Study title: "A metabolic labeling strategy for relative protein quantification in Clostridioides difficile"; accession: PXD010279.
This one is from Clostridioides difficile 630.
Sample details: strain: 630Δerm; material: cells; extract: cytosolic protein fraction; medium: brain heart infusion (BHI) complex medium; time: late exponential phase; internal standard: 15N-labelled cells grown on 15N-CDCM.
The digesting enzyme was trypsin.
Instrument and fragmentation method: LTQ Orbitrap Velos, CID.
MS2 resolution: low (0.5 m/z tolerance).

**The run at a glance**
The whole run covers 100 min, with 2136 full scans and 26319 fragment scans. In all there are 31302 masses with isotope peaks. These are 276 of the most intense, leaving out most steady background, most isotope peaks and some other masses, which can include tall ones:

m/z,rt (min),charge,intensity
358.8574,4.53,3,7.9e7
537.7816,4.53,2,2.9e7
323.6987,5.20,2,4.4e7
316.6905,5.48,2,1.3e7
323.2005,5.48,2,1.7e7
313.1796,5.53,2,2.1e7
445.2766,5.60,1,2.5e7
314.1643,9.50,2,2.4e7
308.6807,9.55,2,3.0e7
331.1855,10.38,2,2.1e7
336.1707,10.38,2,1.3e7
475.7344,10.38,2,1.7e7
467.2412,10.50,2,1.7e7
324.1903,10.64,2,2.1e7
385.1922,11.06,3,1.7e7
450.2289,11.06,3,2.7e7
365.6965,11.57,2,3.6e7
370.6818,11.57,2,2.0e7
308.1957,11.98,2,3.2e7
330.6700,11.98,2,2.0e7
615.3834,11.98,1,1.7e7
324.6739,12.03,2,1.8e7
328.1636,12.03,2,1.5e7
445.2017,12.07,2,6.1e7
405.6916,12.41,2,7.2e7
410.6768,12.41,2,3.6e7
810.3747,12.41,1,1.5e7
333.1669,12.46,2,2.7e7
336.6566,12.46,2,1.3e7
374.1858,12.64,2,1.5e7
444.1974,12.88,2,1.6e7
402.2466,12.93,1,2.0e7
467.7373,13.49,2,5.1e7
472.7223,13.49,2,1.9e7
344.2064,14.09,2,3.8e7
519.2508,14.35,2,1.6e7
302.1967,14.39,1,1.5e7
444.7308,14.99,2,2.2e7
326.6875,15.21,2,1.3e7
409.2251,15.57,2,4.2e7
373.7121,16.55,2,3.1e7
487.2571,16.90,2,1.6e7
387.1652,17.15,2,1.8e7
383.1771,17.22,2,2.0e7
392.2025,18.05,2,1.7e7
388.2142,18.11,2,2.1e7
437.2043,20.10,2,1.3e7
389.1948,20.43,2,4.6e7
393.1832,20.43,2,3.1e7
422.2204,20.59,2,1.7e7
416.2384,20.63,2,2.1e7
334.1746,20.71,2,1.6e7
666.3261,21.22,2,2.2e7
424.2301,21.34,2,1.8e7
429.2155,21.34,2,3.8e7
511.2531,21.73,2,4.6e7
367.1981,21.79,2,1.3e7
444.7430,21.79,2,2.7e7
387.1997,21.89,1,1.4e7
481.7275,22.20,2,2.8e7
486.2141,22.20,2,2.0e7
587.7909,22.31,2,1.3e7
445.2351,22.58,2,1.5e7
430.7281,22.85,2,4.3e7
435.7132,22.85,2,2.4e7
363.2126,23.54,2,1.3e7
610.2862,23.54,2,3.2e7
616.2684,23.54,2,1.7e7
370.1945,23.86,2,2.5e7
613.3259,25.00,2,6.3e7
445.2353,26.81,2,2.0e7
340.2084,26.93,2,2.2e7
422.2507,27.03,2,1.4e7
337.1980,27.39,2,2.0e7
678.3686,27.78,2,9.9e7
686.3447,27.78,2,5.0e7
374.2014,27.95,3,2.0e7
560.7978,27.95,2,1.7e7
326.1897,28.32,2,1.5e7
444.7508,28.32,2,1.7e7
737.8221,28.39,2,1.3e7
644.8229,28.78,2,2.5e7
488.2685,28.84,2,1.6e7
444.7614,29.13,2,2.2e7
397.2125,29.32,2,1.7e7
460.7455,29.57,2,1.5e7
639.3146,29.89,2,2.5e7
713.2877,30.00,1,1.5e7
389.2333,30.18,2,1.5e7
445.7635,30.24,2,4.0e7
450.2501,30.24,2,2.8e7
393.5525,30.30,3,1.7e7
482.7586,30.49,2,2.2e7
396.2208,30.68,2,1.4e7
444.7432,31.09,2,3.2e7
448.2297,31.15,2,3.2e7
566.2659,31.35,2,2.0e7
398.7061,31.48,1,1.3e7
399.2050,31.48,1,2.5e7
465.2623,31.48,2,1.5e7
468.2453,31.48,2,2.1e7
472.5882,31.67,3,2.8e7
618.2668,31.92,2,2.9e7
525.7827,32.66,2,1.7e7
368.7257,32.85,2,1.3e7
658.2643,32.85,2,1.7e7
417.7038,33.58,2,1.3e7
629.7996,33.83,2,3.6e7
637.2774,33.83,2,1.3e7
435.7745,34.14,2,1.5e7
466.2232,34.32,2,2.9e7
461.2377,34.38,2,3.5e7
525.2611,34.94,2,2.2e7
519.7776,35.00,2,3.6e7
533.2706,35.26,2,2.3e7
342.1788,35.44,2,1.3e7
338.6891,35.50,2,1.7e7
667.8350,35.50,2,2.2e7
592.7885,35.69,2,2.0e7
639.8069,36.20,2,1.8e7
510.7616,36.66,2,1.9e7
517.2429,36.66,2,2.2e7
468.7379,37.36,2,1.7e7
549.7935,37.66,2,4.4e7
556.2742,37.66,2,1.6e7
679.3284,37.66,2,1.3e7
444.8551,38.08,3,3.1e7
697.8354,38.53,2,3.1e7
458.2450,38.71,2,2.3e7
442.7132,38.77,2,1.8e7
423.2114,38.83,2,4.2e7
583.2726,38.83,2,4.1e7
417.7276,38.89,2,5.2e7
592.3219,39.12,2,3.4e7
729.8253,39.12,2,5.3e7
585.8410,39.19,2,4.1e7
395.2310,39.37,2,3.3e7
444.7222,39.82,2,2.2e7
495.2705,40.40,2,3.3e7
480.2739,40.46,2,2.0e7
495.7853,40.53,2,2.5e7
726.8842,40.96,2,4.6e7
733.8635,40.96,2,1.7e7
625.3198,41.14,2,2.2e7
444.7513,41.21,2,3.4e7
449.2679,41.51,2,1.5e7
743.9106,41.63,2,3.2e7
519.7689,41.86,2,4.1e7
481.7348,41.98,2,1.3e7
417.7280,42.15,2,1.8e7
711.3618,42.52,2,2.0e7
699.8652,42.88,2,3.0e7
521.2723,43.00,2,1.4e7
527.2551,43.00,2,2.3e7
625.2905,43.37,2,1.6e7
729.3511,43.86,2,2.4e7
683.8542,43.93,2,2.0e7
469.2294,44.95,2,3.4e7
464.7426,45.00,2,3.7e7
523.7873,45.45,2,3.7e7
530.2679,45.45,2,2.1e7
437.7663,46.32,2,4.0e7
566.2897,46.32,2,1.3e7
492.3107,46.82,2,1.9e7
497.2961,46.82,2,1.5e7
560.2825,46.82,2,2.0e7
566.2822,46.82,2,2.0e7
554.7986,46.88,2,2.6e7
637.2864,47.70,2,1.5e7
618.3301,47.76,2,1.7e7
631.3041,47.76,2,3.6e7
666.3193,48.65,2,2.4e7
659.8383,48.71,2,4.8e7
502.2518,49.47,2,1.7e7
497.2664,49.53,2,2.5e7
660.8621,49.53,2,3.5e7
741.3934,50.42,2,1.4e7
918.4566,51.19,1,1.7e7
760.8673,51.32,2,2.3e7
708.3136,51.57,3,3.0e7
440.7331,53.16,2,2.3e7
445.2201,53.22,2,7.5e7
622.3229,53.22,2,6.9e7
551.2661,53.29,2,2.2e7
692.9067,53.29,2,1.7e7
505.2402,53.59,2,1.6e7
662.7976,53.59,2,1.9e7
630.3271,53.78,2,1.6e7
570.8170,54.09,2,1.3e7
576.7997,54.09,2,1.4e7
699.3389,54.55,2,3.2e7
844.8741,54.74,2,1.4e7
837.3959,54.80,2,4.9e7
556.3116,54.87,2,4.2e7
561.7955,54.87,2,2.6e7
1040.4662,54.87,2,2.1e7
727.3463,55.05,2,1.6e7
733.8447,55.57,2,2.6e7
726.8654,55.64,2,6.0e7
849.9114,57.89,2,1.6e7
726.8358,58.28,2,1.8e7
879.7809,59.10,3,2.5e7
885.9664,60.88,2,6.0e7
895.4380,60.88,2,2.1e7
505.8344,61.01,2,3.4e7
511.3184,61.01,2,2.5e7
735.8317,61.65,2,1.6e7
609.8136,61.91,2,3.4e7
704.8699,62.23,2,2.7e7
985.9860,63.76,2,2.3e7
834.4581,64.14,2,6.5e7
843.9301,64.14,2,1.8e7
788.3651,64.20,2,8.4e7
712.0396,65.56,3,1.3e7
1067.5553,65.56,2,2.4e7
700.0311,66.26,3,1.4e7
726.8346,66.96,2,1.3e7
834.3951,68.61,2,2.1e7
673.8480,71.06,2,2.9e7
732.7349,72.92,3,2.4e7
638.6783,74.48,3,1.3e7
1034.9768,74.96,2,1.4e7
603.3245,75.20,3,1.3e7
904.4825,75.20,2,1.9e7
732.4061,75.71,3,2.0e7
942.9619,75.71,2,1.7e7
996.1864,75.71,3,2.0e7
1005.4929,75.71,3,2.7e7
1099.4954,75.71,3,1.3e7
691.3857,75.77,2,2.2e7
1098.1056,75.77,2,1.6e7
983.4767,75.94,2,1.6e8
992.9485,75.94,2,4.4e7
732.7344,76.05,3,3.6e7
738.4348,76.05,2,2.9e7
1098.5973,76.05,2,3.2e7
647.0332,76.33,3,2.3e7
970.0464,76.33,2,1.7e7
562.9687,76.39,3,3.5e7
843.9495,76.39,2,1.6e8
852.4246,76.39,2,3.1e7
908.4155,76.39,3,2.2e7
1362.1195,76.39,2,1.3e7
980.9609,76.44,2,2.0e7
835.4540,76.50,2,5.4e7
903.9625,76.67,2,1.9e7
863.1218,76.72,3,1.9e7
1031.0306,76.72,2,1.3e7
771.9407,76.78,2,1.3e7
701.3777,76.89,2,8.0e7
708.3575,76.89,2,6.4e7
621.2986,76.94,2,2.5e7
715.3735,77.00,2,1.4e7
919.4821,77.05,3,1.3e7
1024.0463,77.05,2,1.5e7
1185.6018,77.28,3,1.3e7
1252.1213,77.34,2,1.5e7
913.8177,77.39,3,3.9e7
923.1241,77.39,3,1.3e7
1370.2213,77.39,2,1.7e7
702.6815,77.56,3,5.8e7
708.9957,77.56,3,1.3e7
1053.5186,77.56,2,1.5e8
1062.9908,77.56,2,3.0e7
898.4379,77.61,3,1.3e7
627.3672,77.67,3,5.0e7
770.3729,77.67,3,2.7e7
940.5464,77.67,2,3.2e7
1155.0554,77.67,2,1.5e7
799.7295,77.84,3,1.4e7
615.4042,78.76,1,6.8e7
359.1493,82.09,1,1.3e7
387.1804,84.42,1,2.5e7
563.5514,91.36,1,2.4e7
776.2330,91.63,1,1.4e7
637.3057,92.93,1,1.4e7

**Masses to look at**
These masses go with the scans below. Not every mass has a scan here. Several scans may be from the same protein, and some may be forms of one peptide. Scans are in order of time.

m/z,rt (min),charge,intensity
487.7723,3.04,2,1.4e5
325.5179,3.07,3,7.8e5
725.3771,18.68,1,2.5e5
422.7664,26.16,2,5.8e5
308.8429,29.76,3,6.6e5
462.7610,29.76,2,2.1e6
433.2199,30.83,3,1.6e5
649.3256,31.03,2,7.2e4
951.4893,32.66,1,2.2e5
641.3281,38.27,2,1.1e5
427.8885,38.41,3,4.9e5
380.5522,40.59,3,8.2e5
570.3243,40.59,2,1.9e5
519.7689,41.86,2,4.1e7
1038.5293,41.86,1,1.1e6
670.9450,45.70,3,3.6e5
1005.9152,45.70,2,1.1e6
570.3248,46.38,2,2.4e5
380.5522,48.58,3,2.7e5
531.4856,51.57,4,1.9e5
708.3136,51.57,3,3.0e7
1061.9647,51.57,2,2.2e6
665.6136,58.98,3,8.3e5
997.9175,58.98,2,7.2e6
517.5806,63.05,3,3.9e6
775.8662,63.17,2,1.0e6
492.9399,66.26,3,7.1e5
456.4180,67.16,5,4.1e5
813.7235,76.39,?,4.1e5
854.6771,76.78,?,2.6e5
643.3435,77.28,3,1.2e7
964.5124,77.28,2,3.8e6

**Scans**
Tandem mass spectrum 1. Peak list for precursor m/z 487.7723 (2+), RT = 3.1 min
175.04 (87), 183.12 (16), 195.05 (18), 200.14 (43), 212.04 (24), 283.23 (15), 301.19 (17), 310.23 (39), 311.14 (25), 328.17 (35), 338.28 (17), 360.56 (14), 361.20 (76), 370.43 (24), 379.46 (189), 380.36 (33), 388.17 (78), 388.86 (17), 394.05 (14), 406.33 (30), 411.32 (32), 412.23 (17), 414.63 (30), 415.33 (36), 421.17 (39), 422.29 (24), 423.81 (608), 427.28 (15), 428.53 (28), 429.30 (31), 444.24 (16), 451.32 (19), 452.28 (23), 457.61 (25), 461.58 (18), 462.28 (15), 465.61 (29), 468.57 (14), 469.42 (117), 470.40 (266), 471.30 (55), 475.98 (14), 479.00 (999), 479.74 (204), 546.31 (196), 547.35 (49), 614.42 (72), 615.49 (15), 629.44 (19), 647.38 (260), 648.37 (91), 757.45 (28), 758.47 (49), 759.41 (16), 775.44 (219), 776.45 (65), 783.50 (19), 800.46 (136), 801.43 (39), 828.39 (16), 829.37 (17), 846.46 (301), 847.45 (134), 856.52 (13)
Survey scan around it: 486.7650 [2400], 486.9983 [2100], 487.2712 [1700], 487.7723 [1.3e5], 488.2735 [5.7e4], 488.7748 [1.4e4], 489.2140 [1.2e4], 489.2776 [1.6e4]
Interpretation: KAQTGKGER (prob. 99%)
From: (R)-2-hydroxy-4-methylpentanoate CoA-transferase (hadA, Q5U921)
Ions assigned:
y1	175.04
b2	200.14
b3-H2O	310.23
b3	328.17
y3	361.20
y7-H2O^2	379.46
b4-H2O	411.32
y8^2	423.81
b4	429.30
precursor-H2O^2	479.00
precursor-NH3^2	479.74
y5	546.31
y5 13C	547.35
b6	614.42
b6 13C	615.49
y6	647.38
y6 13C	648.37
y7-H2O	757.45
y7-NH3	758.47
y7-NH3 13C	759.41
y7	775.44
y7 13C	776.45
b8	800.46
b8 13C	801.43
y8	846.46
y8 13C	847.45

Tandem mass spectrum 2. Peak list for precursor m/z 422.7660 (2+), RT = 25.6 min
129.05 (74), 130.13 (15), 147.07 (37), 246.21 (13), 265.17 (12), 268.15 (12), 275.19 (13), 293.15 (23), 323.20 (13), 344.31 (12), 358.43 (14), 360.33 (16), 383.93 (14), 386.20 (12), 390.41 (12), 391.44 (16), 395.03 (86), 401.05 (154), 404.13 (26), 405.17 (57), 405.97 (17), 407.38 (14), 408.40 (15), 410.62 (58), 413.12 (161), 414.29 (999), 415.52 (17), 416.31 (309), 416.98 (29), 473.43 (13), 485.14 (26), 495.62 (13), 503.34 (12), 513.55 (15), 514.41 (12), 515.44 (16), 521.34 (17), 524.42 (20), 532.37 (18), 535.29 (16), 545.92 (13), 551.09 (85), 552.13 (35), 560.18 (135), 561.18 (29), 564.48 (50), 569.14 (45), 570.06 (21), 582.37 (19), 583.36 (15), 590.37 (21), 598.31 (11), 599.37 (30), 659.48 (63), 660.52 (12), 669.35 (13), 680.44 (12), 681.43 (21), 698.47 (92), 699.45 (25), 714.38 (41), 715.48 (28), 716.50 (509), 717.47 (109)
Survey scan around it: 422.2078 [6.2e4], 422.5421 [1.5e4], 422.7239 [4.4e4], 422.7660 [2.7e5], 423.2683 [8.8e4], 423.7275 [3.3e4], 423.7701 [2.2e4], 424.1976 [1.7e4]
Interpretation: KGVSINVK (prob. 99%)
From: (R)-2-hydroxy-4-methylpentanoate CoA-transferase (hadA, Q5U921)
Ions assigned:
y1-H2O	129.05
y1	147.07
b5	485.14
y5	560.18
y5 13C	561.18
b6	599.37
y6	659.48
y6 13C	660.52
b7-NH3	681.43
b7	698.47
y7	716.50
y7 13C	717.47

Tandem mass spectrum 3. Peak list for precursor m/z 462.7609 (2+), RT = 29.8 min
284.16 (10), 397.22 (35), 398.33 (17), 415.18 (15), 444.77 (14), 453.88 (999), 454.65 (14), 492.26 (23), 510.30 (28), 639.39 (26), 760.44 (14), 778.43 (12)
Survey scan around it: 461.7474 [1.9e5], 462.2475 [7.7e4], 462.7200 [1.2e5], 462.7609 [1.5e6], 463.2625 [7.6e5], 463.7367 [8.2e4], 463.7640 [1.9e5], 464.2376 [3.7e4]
Interpretation: EGVEILHK (prob. 99%)
From: (R)-2-hydroxy-4-methylpentanoate CoA-transferase (hadA, Q5U921)
Ions assigned:
y2	284.16
b4	415.18
precursor-H2O^2	453.88
y4-H2O	492.26
y5	639.39
b7-H2O	760.44

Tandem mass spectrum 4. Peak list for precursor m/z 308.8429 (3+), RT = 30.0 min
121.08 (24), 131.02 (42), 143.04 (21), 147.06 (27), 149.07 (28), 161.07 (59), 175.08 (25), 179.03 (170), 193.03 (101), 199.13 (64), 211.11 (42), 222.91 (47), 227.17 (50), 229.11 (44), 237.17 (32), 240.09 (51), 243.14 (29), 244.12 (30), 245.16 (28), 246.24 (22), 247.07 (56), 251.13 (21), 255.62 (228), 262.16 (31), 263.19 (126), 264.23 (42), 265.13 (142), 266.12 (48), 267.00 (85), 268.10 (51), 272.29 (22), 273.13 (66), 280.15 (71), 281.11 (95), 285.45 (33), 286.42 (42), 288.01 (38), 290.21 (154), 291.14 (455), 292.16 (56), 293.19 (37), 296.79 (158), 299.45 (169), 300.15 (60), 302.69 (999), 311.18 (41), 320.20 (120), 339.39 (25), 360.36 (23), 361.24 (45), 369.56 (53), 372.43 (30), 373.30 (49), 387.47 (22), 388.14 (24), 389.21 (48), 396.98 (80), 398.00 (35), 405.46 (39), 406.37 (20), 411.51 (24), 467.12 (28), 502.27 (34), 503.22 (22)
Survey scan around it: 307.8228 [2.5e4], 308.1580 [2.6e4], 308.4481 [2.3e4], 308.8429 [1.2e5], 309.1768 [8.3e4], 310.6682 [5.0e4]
Interpretation: EGVEILHK (prob. 99%)
From: (R)-2-hydroxy-4-methylpentanoate CoA-transferase (hadA, Q5U921)
Ions assigned:
y1	147.06
y4^2 or b5-H2O^2	255.62
b5^2	265.13
precursor-H2O^3	302.69
y5^2	320.20

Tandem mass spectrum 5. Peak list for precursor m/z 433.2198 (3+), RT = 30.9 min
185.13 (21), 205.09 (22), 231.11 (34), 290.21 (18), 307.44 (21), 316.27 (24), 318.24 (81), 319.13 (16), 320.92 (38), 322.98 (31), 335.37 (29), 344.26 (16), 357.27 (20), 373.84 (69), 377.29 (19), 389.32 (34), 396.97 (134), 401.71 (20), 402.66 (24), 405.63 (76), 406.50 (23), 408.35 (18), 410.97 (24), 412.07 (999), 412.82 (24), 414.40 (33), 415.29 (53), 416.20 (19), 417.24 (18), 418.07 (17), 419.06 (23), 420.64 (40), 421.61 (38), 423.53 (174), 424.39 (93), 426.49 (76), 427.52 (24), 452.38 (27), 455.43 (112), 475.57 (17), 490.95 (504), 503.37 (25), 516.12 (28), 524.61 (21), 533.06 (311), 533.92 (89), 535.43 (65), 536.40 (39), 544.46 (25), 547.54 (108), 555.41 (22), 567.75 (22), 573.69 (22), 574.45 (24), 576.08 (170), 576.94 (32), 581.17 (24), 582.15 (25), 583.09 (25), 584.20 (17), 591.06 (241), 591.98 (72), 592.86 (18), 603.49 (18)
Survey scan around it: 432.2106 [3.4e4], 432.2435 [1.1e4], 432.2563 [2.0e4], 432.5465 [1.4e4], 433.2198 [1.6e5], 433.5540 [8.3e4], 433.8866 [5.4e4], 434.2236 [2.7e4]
Interpretation: M[Oxidation]GIAYDQIKDK (prob. 99%)
From: (R)-2-hydroxy-4-methylpentanoate CoA-transferase (hadA, Q5U921)
Ions assigned:
b2	205.09
b3	318.24
y7^2	455.43
y8^2	490.95
y4	503.37
y9^2	547.54
y10^2 or b10^2	576.08

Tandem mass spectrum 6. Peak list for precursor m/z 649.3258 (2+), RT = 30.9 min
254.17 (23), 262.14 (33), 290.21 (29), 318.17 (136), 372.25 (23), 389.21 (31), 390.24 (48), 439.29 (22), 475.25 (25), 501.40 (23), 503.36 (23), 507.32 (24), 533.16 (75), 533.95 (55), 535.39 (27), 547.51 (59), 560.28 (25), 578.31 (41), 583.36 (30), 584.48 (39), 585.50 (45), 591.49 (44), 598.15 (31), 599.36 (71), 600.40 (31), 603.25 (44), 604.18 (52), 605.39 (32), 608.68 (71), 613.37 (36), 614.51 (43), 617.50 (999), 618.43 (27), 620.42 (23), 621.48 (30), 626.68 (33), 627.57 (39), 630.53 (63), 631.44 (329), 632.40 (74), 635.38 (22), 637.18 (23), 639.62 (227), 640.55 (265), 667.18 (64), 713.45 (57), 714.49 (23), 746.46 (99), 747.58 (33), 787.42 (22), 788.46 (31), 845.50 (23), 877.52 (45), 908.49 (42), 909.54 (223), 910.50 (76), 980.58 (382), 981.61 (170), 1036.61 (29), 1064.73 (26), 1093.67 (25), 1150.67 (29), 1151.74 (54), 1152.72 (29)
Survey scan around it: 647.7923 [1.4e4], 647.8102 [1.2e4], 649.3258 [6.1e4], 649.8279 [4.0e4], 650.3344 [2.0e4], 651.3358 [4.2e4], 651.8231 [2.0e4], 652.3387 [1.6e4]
Interpretation: M[Oxidation]GIAYDQIKDK (prob. 99%)
From: (R)-2-hydroxy-4-methylpentanoate CoA-transferase (hadA, Q5U921)
Ions assigned:
y2	262.14
a3	290.21
b3	318.17
b4	389.21
y3	390.24
y4	503.36
y5-H2O	613.37
y5	631.44
y5 13C	632.40
precursor-H2O^2	640.55
y6	746.46
y6 13C	747.58
b8	908.49
y7	909.54
y7 13C	910.50
y8	980.58
y8 13C	981.61
b9	1036.61
y9	1093.67
y10	1150.67
b10	1151.74
b10 13C	1152.72

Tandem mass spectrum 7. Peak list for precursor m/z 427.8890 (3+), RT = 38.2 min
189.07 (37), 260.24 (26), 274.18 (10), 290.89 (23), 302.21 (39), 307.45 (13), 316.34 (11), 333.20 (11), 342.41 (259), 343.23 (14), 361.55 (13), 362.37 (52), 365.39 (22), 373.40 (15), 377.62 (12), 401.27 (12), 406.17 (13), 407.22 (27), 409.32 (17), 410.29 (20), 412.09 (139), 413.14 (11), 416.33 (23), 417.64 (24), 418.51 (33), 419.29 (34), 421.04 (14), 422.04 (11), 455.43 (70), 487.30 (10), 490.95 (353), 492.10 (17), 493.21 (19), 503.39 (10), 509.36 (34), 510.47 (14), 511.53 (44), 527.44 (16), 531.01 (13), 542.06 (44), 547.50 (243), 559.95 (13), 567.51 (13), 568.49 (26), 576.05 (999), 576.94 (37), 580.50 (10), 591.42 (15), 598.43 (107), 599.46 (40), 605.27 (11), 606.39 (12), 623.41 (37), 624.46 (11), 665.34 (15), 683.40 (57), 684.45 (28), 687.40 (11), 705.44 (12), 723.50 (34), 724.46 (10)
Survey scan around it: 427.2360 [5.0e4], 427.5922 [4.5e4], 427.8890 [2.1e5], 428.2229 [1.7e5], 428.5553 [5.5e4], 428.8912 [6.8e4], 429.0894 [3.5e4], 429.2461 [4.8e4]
Against scan 5, this peptide measures about 15.99 Da lighter. Shared peaks include scan 5's y7^2, y8^2 and y9^2. Shifted by that mass: that scan's b2 to 189.07, b3 to 302.21.
Interpretation: MGIAYDQIKDK (prob. 99%)
From: (R)-2-hydroxy-4-methylpentanoate CoA-transferase (hadA, Q5U921)
Ions assigned:
b2	189.07
b3	302.21
y7^2	455.43
y8^2	490.95
y9^2	547.50
b10^2	568.49
y10^2	576.05

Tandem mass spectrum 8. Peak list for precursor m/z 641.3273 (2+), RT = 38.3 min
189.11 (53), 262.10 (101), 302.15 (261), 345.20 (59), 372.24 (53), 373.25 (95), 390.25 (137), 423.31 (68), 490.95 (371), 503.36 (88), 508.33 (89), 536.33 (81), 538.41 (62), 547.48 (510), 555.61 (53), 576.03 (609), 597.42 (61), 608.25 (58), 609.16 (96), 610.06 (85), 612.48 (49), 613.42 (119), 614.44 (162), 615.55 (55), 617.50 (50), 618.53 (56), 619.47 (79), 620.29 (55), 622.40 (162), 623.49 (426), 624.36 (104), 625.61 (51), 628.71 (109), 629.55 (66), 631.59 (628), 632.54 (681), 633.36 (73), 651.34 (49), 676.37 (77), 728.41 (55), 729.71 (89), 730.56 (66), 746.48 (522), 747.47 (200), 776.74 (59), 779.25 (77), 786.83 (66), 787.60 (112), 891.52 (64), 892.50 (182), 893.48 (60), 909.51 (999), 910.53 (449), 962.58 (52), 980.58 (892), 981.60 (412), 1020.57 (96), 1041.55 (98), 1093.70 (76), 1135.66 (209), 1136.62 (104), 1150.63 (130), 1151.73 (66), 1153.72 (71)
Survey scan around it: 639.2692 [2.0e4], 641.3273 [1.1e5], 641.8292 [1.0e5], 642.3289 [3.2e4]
The same neutral mass as scan 7, at another charge and at about the same time. The peaks in common include that scan's b2, b3, y8^2, y9^2 and y10^2.
Interpretation: MGIAYDQIKDK (prob. 99%)
From: (R)-2-hydroxy-4-methylpentanoate CoA-transferase (hadA, Q5U921)
Ions assigned:
b2	189.11
y2	262.10
b3	302.15
a4	345.20
y3-H2O	372.24
b4	373.25
y3	390.25
y8^2	490.95
y4	503.36
a5	508.33
b5	536.33
y9^2	547.48
y10^2	576.03
y5-H2O	613.42
y5-NH3	614.44
y5-NH3 13C	615.55
precursor-H2O^2	632.54
b6	651.34
y6-H2O	728.41
y6	746.48
y6 13C	747.47
b7	779.25
y7-H2O	891.52
b8	892.50
b8 13C	893.48
y7	909.51
y7 13C	910.53
y8-H2O	962.58
y8	980.58
y8 13C	981.60
b9	1020.57
y9	1093.70
b10	1135.66
b10 13C	1136.62
y10	1150.63
y10 13C	1151.73

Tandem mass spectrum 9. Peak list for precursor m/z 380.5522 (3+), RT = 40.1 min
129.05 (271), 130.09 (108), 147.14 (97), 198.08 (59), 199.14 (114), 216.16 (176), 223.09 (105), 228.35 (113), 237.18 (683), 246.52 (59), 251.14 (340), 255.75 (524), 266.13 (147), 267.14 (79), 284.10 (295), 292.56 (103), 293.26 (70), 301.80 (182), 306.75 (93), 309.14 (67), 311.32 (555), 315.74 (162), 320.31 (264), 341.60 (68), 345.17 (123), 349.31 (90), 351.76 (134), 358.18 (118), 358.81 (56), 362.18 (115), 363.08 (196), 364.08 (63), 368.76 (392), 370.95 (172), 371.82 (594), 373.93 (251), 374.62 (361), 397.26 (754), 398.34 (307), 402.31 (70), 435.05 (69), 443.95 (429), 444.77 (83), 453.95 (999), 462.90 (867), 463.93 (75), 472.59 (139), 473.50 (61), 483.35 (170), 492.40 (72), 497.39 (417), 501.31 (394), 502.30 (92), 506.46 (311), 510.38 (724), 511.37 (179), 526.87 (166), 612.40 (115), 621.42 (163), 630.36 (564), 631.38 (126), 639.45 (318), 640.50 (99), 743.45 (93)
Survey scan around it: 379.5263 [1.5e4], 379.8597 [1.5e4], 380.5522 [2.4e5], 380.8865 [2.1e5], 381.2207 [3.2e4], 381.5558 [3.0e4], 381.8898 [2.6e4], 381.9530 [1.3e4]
Against scan 3, the neutral mass is about 215.13 Da heavier. Recurring here: scan 3's y2 and y5. Moved by the same mass: that scan's b4 to 630.36 (b6 here).
Interpretation: SKEGVEILHK (prob. 99%)
From: (R)-2-hydroxy-4-methylpentanoate CoA-transferase (hadA, Q5U921)
Ions assigned:
y1	147.14
b2-H2O	198.08
b2-NH3 or y3^2	199.14
b2	216.16
b5^2	251.14
y4^2	255.75
y7^3 or y2-H2O	266.13
y2	284.10
b6-H2O^2	306.75
b6^2	315.74
y5^2	320.31
b3	345.17
precursor-H2O^3	374.62
y3	397.26
b4	402.31
y8^2	462.90
y4-H2O	492.40
b9^2	497.39
b5	501.31
b5 13C	502.30
y4	510.38
y4 13C	511.37
y9^2	526.87
y5-H2O	621.42
b6	630.36
b6 13C	631.38
y5	639.45
y5 13C	640.50
b7	743.45

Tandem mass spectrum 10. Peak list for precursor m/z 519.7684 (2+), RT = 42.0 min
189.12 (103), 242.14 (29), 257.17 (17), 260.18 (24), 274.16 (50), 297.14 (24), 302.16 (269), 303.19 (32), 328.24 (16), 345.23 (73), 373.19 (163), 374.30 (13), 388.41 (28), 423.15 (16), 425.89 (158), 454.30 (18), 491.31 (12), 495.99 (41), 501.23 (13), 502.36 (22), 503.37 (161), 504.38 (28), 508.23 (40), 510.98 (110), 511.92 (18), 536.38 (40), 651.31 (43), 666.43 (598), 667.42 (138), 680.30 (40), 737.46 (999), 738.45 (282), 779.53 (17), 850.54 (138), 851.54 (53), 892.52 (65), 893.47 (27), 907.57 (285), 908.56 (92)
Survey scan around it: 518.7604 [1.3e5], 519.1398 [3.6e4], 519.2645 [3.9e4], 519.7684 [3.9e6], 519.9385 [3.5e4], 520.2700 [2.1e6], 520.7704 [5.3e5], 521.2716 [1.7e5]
Compared with scan 8, this peptide measures about 243.12 Da lighter. Recurring here: that scan's b2, b3, b4, b5, b6 and b8. Moved by the same mass: that scan's y4 to 260.18 (y2 here), y6 to 503.37 (y4 here), y7 to 666.43 (y5 here), y8 to 737.46 (y6 here), y9 to 850.54 (y7 here).
Interpretation: MGIAYDQIK (prob. 99%)
From: (R)-2-hydroxy-4-methylpentanoate CoA-transferase (hadA, Q5U921)
Ions assigned:
b2	189.12
y2	260.18
a3	274.16
b3	302.16
a4	345.23
b4	373.19
b4 13C	374.30
y3	388.41
y7^2	425.89
y4	503.37
y4 13C	504.38
a5	508.23
precursor-H2O^2	510.98
b5	536.38
b6	651.31
y5	666.43
y5 13C	667.42
y6	737.46
y6 13C	738.45
y7	850.54
y7 13C	851.54
b8	892.52
b8 13C	893.47
y8	907.57
y8 13C	908.56

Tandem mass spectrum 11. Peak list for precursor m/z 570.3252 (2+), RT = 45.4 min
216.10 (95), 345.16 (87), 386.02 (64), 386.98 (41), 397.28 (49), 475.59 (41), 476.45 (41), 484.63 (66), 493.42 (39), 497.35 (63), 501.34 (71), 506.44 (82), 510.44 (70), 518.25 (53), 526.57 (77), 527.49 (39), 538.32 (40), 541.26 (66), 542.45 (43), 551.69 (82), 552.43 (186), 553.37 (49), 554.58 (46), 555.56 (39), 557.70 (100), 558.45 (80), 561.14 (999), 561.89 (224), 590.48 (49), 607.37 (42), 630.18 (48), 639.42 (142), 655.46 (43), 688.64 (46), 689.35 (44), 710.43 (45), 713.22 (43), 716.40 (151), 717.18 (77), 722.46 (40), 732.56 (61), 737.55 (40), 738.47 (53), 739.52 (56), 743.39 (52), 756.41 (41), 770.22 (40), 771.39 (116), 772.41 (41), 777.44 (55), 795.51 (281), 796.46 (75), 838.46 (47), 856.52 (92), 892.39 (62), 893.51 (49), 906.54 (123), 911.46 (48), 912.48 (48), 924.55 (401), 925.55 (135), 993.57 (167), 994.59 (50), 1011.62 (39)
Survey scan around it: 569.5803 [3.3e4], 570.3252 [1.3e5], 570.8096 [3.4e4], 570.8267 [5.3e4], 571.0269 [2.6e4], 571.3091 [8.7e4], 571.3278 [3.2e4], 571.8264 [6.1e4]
The same neutral mass as scan 9, in a different charge state, but 5 min later. Recurring here: that scan's b2, b3, b5, b7, y3, y4 and y5.
Interpretation: SKEGVEILHK (prob. 99%)
From: (R)-2-hydroxy-4-methylpentanoate CoA-transferase (hadA, Q5U921)
Ions assigned:
b2	216.10
b3	345.16
y3	397.28
y4-NH3	493.42
b5	501.34
y4	510.44
precursor-H2O^2	561.14
y5	639.42
y6	738.47
b7	743.39
y7-H2O	777.44
y7	795.51
y7 13C	796.46
b8-H2O	838.46
b8	856.52
y8-H2O	906.54
y8	924.55
y8 13C	925.55
b9	993.57
b9 13C	994.59

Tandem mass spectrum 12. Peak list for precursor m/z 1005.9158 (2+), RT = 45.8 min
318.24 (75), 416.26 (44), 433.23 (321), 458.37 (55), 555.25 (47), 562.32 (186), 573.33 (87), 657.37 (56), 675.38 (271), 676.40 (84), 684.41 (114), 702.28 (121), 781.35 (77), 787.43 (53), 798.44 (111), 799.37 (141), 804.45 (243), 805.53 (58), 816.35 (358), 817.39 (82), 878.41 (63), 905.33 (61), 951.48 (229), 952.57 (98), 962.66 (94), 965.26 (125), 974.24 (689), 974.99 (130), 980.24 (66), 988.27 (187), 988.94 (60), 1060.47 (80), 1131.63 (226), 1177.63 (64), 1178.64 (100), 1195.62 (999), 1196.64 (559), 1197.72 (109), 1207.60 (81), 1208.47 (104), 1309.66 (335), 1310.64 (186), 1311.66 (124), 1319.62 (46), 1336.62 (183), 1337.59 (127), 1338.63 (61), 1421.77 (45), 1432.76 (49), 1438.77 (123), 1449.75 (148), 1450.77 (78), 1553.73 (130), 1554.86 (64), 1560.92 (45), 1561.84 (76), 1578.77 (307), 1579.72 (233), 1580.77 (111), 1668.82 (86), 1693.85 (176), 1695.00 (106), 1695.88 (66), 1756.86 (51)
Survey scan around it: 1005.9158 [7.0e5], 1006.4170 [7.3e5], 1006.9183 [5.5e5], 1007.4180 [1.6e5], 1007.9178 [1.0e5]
Interpretation: SPASDDENPM[Oxidation]FELEN[Deamidated]GNK (prob. 90%); else SPASDDENPM[Oxidation]FELENGN[Deamidated]K (prob. 5%)
The peaks do not settle the modification site.
From: (R)-2-hydroxy-4-methylpentanoate CoA-transferase (hadA, Q5U921)
Ions assigned, assuming the first:
y3	318.24
y4-NH3	416.26
y4	433.23
b5	458.37
b6-H2O	555.25
y5	562.32
b6	573.33
y6-H2O	657.37
y6	675.38
y6 13C	676.40
b7-H2O	684.41
b7	702.28
y7-NH3	787.43
b8-H2O	798.44
b8-NH3	799.37
y7	804.45
y7 13C	805.53
b8	816.35
b8 13C	817.39
y15^2	878.41
y8	951.48
y8 13C	952.57
y17^2	962.66
b10	1060.47
y10-H2O	1177.63
y10-NH3	1178.64
y10	1195.62
y10 13C	1196.64
b11	1207.60
y11	1309.66
y11 13C	1310.64
b12-NH3	1319.62
b12	1336.62
b12 13C	1337.59
b13-NH3	1432.76
y12	1438.77
b13	1449.75
b13 13C	1450.77
y13	1553.73
y13 13C	1554.86
b14	1578.77
b14 13C	1579.72
y14	1668.82
b15	1693.85
b15 13C	1695.00

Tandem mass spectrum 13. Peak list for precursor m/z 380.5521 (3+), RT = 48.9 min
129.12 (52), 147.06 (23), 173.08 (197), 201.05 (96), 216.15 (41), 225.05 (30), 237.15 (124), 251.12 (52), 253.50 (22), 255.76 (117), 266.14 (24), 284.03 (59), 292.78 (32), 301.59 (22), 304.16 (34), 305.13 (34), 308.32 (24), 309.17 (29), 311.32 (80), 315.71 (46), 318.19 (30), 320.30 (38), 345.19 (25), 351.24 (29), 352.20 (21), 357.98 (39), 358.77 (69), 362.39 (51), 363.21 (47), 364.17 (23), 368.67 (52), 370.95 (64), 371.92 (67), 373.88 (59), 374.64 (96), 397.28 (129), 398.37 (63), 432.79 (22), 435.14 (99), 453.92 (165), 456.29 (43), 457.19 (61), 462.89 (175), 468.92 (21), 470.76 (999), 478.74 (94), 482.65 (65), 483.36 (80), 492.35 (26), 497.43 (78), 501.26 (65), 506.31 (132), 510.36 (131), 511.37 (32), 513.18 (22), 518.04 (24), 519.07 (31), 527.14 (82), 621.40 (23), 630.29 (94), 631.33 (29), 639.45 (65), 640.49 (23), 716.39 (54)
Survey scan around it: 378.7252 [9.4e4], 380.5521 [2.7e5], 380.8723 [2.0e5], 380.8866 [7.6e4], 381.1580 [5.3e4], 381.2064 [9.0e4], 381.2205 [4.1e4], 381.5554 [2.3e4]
Same precursor as scan 9, but 9 min later. The peaks in common include scan 9's y1, y3, y4, y4^2, y5, y5^2, y8^2 and y9^2.
Interpretation: SKEGVEILHK (prob. 99%)
From: (R)-2-hydroxy-4-methylpentanoate CoA-transferase (hadA, Q5U921)
Ions assigned:
y1-H2O	129.12
y1	147.06
b3^2	173.08
b2	216.15
b5^2	251.12
y4^2	255.76
y5-H2O^2	311.32
b6^2	315.71
y5^2	320.30
b3	345.19
precursor-H2O^3	374.64
y3	397.28
y8-H2O^2	453.92
y8^2	462.89
b5-H2O	483.36
y4-H2O	492.35
b5	501.26
y4	510.36
y4 13C	511.37
y9^2	527.14
b6	630.29
b6 13C	631.33
y5	639.45
y5 13C	640.49

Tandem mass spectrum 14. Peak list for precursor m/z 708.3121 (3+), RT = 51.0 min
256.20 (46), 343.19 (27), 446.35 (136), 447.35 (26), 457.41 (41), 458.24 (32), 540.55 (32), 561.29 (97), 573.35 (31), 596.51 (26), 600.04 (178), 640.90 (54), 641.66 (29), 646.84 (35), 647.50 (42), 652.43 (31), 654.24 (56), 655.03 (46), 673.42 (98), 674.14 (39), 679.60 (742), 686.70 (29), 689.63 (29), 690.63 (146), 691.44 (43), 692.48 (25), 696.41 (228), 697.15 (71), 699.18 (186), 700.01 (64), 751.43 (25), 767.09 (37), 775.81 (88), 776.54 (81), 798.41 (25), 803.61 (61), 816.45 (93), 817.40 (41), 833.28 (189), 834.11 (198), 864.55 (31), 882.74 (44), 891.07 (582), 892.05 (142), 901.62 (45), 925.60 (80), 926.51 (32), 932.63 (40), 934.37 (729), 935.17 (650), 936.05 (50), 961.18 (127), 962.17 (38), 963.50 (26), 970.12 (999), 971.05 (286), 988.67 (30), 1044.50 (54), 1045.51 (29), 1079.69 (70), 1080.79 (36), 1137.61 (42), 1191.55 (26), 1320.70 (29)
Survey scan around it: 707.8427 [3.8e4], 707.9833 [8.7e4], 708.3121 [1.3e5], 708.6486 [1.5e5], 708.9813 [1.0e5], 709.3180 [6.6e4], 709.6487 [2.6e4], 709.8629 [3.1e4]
Against scan 12, the neutral mass is about 112.10 Da heavier. Shared peaks include scan 12's b6 and b8. Moved by the same mass, divided by the ion's charge: that scan's y15^2 to 934.37 (y16^2 here).
Interpretation: SPASDDENPMFELEN[Deamidated]GNKK (prob. 75%); else SPASDDENPMFELENGN[Deamidated]KK (prob. 20%)
The peaks do not settle the modification site.
From: (R)-2-hydroxy-4-methylpentanoate CoA-transferase (hadA, Q5U921)
Ions assigned, assuming the first:
b3	256.20
b4	343.19
y4	446.35
y4 13C	447.35
b9^2	457.41
y9^2	540.55
y5	561.29
b6	573.35
b11^2	596.51
y6-NH3	673.42
y18^3	679.60
y6	690.63
y6 13C	691.44
y13^2	775.81
b8-H2O	798.41
y7	803.61
b8	816.45
b8 13C	817.40
y14^2	833.28
y15^2	891.07
y8	932.63
y16^2	934.37
y17-H2O^2	961.18
y17^2	970.12
b10	1044.50
b10 13C	1045.51
y9	1079.69
y9 13C	1080.79
b11	1191.55
b12	1320.70

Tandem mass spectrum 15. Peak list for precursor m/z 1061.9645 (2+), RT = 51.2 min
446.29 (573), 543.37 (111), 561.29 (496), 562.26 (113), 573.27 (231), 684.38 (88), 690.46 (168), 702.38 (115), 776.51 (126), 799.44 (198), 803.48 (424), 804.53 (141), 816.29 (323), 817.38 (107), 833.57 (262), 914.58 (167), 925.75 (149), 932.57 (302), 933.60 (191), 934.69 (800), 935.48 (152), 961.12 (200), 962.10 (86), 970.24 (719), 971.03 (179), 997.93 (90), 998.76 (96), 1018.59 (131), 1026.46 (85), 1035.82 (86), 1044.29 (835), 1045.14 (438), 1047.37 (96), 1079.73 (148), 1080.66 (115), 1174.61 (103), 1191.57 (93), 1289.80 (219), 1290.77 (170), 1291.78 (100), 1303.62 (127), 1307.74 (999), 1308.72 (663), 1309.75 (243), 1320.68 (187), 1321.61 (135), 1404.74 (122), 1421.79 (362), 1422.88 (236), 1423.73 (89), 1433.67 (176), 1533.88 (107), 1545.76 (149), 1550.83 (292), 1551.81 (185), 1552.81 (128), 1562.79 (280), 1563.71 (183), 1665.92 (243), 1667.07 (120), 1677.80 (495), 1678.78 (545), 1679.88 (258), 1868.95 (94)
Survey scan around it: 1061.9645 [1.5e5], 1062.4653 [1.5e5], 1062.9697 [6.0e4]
Against scan 12, this peptide measures about 112.10 Da heavier. Shared peaks include scan 12's b6, b7 and b8. Moved by the same mass, divided by the ion's charge: scan 12's y10 to 1307.74 (y11 here), y11 to 1421.79 (y12 here), y12 to 1550.83 (y13 here), y13 to 1665.92 (y14 here), y15^2 to 934.69 (y16^2 here).
Interpretation: SPASDDENPMFELEN[Deamidated]GNKK (prob. 98%)
From: (R)-2-hydroxy-4-methylpentanoate CoA-transferase (hadA, Q5U921)
Ions assigned:
y4	446.29
y5-H2O	543.37
y5	561.29
y5 13C	562.26
b6	573.27
b7-H2O	684.38
y6	690.46
b7	702.38
b8-NH3	799.44
y7	803.48
y7 13C	804.53
b8	816.29
b8 13C	817.38
y14^2	833.57
y8-H2O	914.58
y8	932.57
y8 13C	933.60
y16^2	934.69
y17-H2O^2	961.12
y17^2	970.24
y18^2	1018.59
b10-H2O	1026.46
y9	1079.73
y9 13C	1080.66
b11-NH3	1174.61
b11	1191.57
b12-NH3	1303.62
y11	1307.74
y11 13C	1308.72
b12	1320.68
b12 13C	1321.61
y12-NH3	1404.74
y12	1421.79
y12 13C	1422.88
b13	1433.67
b14-NH3	1545.76
y13	1550.83
y13 13C	1551.81
b14	1562.79
b14 13C	1563.71
y14	1665.92
y14 13C	1667.07
b15	1677.80
b15 13C	1678.78

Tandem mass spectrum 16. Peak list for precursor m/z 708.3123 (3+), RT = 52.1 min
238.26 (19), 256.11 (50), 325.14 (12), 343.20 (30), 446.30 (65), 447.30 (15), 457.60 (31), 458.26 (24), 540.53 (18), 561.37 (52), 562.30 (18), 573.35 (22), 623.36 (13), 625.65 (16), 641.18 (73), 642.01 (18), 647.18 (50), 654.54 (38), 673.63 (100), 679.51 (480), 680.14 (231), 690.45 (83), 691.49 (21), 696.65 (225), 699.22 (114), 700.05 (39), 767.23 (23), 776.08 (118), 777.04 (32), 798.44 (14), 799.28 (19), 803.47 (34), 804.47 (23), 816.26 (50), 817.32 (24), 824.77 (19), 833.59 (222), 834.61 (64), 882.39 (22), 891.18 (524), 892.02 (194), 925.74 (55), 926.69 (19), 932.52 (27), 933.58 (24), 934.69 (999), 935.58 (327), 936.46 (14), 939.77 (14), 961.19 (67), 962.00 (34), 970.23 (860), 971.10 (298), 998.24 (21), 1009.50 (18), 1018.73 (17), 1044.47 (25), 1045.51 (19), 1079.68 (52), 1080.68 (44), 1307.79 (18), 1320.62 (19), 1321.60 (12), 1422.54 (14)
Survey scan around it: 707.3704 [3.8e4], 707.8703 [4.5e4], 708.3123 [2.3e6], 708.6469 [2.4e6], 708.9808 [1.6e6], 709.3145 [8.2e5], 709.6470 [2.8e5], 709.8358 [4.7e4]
Same neutral mass as scan 15, in a different charge state. Recurring here: that scan's y5, y6, y7, y8, y9, y14^2, y16^2 and y17^2.
Interpretation: SPASDDENPMFELEN[Deamidated]GNKK (prob. 80%); else SPASDDENPMFELENGN[Deamidated]KK (prob. 15%)
The peaks do not settle the modification site.
From: (R)-2-hydroxy-4-methylpentanoate CoA-transferase (hadA, Q5U921)
Ions assigned, assuming the first:
b3	256.11
b4	343.20
y4	446.30
y4 13C	447.30
b5	458.26
y5	561.37
y5 13C	562.30
b6	573.35
y17^3	647.18
y11^2	654.54
y18^3	679.51
y6	690.45
y6 13C	691.49
y13^2	776.08
y7	803.47
b8	816.26
b8 13C	817.32
y14^2	833.59
y15^2	891.18
y8	932.52
y16^2	934.69
y17-H2O^2	961.19
y17^2	970.23
b10	1044.47
b10 13C	1045.51
y9	1079.68
y9 13C	1080.68
b12	1320.62
b12 13C	1321.60

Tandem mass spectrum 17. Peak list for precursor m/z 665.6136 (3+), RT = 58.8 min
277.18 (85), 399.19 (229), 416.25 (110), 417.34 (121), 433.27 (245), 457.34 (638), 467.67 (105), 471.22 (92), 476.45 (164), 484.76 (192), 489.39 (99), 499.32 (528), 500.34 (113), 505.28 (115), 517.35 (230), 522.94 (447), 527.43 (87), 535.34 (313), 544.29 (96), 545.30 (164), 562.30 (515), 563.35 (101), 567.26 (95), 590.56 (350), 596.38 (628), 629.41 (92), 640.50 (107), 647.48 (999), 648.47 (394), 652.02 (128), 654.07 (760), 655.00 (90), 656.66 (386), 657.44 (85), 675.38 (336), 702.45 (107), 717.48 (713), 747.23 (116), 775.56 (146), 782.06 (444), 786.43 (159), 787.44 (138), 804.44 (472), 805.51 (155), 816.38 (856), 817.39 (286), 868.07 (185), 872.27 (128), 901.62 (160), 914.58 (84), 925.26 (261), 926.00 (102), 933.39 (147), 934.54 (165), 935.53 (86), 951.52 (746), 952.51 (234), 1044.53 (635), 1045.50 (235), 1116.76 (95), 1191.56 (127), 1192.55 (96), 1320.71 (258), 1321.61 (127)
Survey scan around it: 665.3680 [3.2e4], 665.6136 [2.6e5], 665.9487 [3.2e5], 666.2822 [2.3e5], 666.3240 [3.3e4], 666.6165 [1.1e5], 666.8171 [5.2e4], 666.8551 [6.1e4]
Compared with scan 12, this peptide measures about 16.00 Da lighter. Recurring here: scan 12's b7, b8, y4, y5, y6, y7 and y8. Shifted by that mass: that scan's b10 to 1044.53, b11 to 1191.56, b12 to 1320.71.
Interpretation: SPASDDENPMFELEN[Deamidated]GNK (prob. 70%); else SPASDDENPMFELENGN[Deamidated]K (prob. 15%); else other (prob. 15%)
The peaks do not settle the modification site.
From: (R)-2-hydroxy-4-methylpentanoate CoA-transferase (hadA, Q5U921)
Ions assigned, assuming the first:
y4-NH3	416.25
y4	433.27
b9^2	457.34
y8^2	476.45
b10^2	522.94
y5-H2O	544.29
y5-NH3 or a6	545.30
y5	562.30
y5 13C	563.35
y10^2	590.56
b11^2	596.38
y11^2	647.48
b12-H2O^2	652.02
y6	675.38
b7	702.45
b13^2	717.48
b14^2	782.06
y7-H2O	786.43
y7	804.44
y7 13C	805.51
b8	816.38
b8 13C	817.39
b16^2	868.07
b17^2	925.26
y8	951.52
y8 13C	952.51
b10	1044.53
b10 13C	1045.50
b11	1191.56
b11 13C	1192.55
b12	1320.71
b12 13C	1321.61

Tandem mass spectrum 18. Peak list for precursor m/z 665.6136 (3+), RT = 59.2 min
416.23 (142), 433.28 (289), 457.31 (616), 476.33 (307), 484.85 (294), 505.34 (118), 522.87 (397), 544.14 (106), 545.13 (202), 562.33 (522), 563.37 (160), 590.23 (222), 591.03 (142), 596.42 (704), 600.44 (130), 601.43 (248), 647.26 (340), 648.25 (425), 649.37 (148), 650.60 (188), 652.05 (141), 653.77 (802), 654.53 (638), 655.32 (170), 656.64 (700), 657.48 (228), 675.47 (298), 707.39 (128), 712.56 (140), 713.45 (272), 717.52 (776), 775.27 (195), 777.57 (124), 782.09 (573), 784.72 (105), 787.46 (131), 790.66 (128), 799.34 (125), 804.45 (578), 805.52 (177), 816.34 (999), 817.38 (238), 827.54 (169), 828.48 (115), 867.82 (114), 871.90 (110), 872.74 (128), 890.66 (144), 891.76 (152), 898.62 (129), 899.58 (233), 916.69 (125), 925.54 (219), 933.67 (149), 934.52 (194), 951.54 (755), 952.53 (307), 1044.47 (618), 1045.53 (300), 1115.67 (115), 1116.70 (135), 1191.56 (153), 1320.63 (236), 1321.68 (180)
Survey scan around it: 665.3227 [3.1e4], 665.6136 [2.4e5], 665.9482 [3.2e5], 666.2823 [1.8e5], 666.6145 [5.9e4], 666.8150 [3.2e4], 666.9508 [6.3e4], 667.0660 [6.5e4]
Compared with scan 12, this peptide measures about 16.00 Da lighter. Shared peaks include that scan's b8, y4, y5, y6, y7 and y8. Moved by the same mass: scan 12's b10 to 1044.47, b11 to 1191.56, b12 to 1320.63.
Interpretation: SPASDDENPMFELEN[Deamidated]GNK (prob. 75%); else SPASDDENPMFELENGN[Deamidated]K (prob. 10%); else other (prob. 15%)
The peaks do not settle the modification site.
From: (R)-2-hydroxy-4-methylpentanoate CoA-transferase (hadA, Q5U921)
Ions assigned, assuming the first:
y4-NH3	416.23
y4	433.28
b9^2	457.31
y8^2	476.33
b10^2	522.87
y5	562.33
y5 13C	563.37
y10^2	590.23
b11^2	596.42
y11^2	647.26
b12-H2O^2	652.05
y6	675.47
b13^2	717.52
b14^2	782.09
y7-NH3	787.46
b8-NH3	799.34
y7	804.45
y7 13C	805.52
b8	816.34
b8 13C	817.38
b16^2	867.82
y8-NH3	934.52
y8	951.54
y8 13C	952.53
b10	1044.47
b10 13C	1045.53
b11	1191.56
b12	1320.63
b12 13C	1321.68

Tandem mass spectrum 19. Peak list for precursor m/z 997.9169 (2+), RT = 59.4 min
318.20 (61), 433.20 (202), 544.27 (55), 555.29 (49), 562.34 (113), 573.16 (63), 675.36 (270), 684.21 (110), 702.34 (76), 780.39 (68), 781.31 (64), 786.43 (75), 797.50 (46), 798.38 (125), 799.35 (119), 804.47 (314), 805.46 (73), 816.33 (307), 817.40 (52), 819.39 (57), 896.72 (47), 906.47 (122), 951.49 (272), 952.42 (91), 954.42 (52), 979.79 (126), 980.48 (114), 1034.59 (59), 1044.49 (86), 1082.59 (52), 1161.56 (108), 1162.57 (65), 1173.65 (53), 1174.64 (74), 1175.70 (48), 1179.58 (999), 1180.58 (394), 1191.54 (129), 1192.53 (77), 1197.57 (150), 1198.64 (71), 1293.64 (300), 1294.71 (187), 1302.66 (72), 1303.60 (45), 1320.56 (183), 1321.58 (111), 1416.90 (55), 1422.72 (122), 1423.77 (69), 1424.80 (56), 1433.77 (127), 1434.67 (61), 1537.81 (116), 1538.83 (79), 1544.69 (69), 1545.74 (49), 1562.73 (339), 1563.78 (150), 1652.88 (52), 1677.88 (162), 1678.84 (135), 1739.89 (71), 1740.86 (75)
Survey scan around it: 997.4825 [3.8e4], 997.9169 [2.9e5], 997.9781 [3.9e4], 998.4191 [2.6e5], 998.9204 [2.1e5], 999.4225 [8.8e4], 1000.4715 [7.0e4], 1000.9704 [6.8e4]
Against scan 12, the neutral mass is about 16.00 Da lighter. Shared peaks include that scan's b7, b8, y3, y4, y5, y6, y7 and y8. Shifted by that mass: that scan's b10 to 1044.49, b11 to 1191.54, b12 to 1320.56, b13 to 1433.77, b14 to 1562.73.
Interpretation: SPASDDENPMFELEN[Deamidated]GNK (prob. 90%); else SPASDDENPMFELENGN[Deamidated]K (prob. 5%)
The peaks do not settle the modification site.
From: (R)-2-hydroxy-4-methylpentanoate CoA-transferase (hadA, Q5U921)
Ions assigned, assuming the first:
y3	318.20
y4	433.20
y5-H2O	544.27
b6-H2O	555.29
y5	562.34
b6	573.16
y6	675.36
b7-H2O	684.21
b7	702.34
y7-H2O	786.43
b8-H2O	798.38
y7	804.47
y7 13C	805.46
b8	816.33
b8 13C	817.40
y8	951.49
y8 13C	952.42
y17^2	954.42
b10	1044.49
y9	1082.59
y10-H2O	1161.56
b11-H2O	1173.65
b11-NH3	1174.64
b11-NH3 13C	1175.70
y10	1179.58
y10 13C	1180.58
b11	1191.54
b11 13C	1192.53
y11	1293.64
y11 13C	1294.71
b12-H2O	1302.66
b12	1320.56
b12 13C	1321.58
y12	1422.72
y12 13C	1423.77
b13	1433.77
b13 13C	1434.67
y13	1537.81
y13 13C	1538.83
b14-H2O	1544.69
b14	1562.73
b14 13C	1563.78
y14	1652.88
b15	1677.88
b15 13C	1678.84
y15	1739.89
y15 13C	1740.86

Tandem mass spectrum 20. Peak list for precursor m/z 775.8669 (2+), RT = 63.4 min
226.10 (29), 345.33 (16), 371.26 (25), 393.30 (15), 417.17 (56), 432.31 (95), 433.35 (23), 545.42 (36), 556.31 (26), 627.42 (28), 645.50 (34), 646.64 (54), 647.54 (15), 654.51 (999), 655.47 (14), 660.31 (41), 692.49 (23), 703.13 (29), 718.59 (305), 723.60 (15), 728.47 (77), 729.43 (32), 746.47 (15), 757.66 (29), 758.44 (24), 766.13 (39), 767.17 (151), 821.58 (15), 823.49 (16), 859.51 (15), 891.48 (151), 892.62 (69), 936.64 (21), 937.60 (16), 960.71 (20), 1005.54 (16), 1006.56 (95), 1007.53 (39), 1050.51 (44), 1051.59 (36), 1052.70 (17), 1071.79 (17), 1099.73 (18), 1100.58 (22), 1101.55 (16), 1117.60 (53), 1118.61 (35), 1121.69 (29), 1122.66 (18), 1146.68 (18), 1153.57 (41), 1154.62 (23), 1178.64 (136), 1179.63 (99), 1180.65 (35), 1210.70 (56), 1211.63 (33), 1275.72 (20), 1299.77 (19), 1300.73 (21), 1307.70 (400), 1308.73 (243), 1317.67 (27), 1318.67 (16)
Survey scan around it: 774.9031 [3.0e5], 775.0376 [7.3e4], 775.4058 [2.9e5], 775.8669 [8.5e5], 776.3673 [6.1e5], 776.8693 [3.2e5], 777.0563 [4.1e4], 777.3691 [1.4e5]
Interpretation: DKPGFDYTAYFAR (prob. 99%)
From: (R)-2-hydroxy-4-methylpentanoate CoA-transferase (hadA, Q5U921)
Ions assigned:
b2-H2O	226.10
y3	393.30
b5	545.42
y4	556.31
y5	627.42
y11^2	654.51
b6	660.31
y12^2	718.59
y6	728.47
y6 13C	729.43
precursor-H2O^2	767.17
b7	823.49
y7	891.48
y7 13C	892.62
y8	1006.56
y8 13C	1007.53
y9	1153.57
y9 13C	1154.62
y10	1210.70
y10 13C	1211.63
y11	1307.70
y11 13C	1308.73

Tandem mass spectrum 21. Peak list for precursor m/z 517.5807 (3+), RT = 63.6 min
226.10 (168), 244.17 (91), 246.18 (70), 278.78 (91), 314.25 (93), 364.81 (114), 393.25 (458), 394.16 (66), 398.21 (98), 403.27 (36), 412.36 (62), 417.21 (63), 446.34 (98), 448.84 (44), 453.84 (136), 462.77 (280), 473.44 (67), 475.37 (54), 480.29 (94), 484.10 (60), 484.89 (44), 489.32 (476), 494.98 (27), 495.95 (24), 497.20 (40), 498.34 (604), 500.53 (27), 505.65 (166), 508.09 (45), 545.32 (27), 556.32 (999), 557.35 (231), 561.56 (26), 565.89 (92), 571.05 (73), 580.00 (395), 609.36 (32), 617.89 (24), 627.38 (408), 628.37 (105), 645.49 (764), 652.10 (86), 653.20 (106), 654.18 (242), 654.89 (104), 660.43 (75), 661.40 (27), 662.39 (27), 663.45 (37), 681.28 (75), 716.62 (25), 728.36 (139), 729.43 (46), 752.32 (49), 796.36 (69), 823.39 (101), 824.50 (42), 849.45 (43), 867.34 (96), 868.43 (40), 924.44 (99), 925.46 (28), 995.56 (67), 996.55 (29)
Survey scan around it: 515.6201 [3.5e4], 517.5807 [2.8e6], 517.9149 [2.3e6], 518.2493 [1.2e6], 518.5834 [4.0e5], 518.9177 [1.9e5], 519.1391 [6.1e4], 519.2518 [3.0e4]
The same neutral mass as scan 20, in a different charge state and at about the same time. Recurring here: scan 20's b5, b6, b7, y3, y4, y5, y6 and y11^2.
Interpretation: DKPGFDYTAYFAR (prob. 99%)
From: (R)-2-hydroxy-4-methylpentanoate CoA-transferase (hadA, Q5U921)
Ions assigned:
b2-H2O	226.10
b2	244.17
y2	246.18
y4^2	278.78
y5^2	314.25
y6^2	364.81
y3	393.25
y3 13C	394.16
b4	398.21
b7^2	412.36
y7^2	446.34
b8-H2O^2	453.84
b8^2	462.77
b9-H2O^2	489.32
b9^2	498.34
b5	545.32
y4	556.32
y4 13C	557.35
b10^2	580.00
y5-H2O	609.36
y5	627.38
y5 13C	628.37
y11-H2O^2	645.49
b11^2	653.20
y11^2	654.18
b6	660.43
b6 13C	661.40
y6	728.36
y6 13C	729.43
b7	823.39
b7 13C	824.50
b8	924.44
b8 13C	925.46
b9	995.56
b9 13C	996.55

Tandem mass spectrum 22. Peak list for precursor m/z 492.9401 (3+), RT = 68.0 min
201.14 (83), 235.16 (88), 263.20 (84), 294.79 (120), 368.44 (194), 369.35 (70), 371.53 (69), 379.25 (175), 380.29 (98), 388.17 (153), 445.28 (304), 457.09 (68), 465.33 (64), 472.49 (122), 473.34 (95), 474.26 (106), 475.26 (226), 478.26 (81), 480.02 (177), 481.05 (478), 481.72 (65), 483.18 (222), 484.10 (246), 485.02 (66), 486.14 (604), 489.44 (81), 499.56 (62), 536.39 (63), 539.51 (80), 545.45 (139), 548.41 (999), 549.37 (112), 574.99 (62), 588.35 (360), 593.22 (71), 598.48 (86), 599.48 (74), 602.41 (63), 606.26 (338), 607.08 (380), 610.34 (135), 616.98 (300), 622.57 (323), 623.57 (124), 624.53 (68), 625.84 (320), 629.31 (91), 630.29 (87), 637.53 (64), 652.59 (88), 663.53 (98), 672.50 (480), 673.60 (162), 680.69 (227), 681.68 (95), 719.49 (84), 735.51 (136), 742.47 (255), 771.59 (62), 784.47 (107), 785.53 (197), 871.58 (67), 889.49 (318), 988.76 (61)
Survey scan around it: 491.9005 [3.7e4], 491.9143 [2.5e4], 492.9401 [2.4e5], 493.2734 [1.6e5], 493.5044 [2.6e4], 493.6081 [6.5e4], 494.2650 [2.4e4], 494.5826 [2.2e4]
Interpretation: LLSEADIFVTNVR (prob. 99%)
From: (R)-2-hydroxy-4-methylpentanoate CoA-transferase (hadA, Q5U921)
Ions assigned:
y5^2	294.79
y6^2	368.44
y3	388.17
b8^2	445.28
y4	489.44
b10-H2O^2	536.39
b10^2	545.45
y5	588.35
b11^2	602.41
y11-H2O^2	616.98
y11^2	625.84
b6	629.31
y6	735.51
b7	742.47
b8-H2O	871.58
b8	889.49

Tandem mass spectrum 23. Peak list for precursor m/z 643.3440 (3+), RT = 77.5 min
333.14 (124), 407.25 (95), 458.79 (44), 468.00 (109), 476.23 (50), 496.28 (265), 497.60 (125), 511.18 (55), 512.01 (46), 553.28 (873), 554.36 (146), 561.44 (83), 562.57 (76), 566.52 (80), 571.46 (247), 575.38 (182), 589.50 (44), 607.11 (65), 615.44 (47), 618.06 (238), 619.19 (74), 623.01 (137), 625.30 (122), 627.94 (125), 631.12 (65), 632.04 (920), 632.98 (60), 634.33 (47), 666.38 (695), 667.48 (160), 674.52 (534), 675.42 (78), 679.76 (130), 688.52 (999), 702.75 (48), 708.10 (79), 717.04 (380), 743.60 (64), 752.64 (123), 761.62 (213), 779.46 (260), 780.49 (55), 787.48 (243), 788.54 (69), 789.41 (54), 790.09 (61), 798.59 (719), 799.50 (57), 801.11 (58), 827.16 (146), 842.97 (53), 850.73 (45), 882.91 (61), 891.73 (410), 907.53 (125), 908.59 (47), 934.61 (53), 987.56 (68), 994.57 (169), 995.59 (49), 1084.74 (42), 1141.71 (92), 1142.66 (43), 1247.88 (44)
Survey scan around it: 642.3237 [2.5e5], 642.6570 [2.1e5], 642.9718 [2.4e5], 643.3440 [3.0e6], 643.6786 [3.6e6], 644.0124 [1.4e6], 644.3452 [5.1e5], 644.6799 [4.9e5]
Interpretation: DKYPGLIFSQILGYGEK (prob. 99%)
From: (R)-2-hydroxy-4-methylpentanoate CoA-transferase (hadA, Q5U921)
Ions assigned:
y3	333.14
b3	407.25
b8-H2O^2	458.79
b8^2	468.00
y4	496.28
y9^2	497.60
y5	553.28
y5 13C	554.36
b5	561.44
y10^2	571.46
b10^2	575.38
b11-H2O^2	623.01
y11^2	627.94
b11^2	632.04
y6	666.38
y6 13C	667.48
b6	674.52
b12^2	688.52
b13^2	717.04
y14-H2O^2	752.64
y14^2	761.62
y7	779.46
y7 13C	780.49
b7	787.48
b7 13C	788.54
b14^2	798.59
b15^2	827.16
y15^2	842.97
b16^2	891.73
y8	907.53
y8 13C	908.59
b8	934.61
y9	994.57
y9 13C	995.59
y10	1141.71
y10 13C	1142.66

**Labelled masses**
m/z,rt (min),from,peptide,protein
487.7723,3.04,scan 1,KAQTGKGER,hadA
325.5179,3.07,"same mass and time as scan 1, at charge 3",KAQTGKGER,hadA
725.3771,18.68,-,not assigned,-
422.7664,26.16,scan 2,KGVSINVK,hadA
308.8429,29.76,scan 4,EGVEILHK,hadA
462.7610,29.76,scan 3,EGVEILHK,hadA
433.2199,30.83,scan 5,M[Oxidation]GIAYDQIKDK,hadA
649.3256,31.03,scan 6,M[Oxidation]GIAYDQIKDK,hadA
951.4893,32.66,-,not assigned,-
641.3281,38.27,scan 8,MGIAYDQIKDK,hadA
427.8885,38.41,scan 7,MGIAYDQIKDK,hadA
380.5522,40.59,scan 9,SKEGVEILHK,hadA
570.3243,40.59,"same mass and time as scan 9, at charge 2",SKEGVEILHK,hadA
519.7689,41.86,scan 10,MGIAYDQIK,hadA
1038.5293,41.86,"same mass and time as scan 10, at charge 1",MGIAYDQIK,hadA
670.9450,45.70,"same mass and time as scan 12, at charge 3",SPASDDENPM[Oxidation]FELEN[Deamidated]GNK (site uncertain),hadA
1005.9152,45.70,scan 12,SPASDDENPM[Oxidation]FELEN[Deamidated]GNK (site uncertain),hadA
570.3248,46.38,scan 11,SKEGVEILHK,hadA
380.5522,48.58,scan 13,SKEGVEILHK,hadA
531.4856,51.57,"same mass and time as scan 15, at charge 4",SPASDDENPMFELEN[Deamidated]GNKK,hadA
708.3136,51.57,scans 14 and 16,SPASDDENPMFELEN[Deamidated]GNKK (site uncertain),hadA
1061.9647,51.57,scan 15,SPASDDENPMFELEN[Deamidated]GNKK,hadA
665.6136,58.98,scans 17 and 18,SPASDDENPMFELEN[Deamidated]GNK (site uncertain),hadA
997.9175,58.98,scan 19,SPASDDENPMFELEN[Deamidated]GNK (site uncertain),hadA
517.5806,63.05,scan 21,DKPGFDYTAYFAR,hadA
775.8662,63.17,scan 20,DKPGFDYTAYFAR,hadA
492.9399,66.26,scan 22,LLSEADIFVTNVR,hadA
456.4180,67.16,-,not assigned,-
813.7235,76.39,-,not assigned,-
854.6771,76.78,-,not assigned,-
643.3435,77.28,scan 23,DKYPGLIFSQILGYGEK,hadA
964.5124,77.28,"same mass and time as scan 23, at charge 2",DKYPGLIFSQILGYGEK,hadA

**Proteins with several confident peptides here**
- Scans 1, 2, 3, 4, 5, 6, 7, 8, 9, 10, 11, 12, 13, 14, 15, 16, 17, 18, 19, 20, 21, 22 and 23: 11 peptides of (R)-2-hydroxy-4-methylpentanoate CoA-transferase (hadA, Q5U921). These scans cover residues 51-99, 106-131, 136-148 and 189-197 of its 399 residues.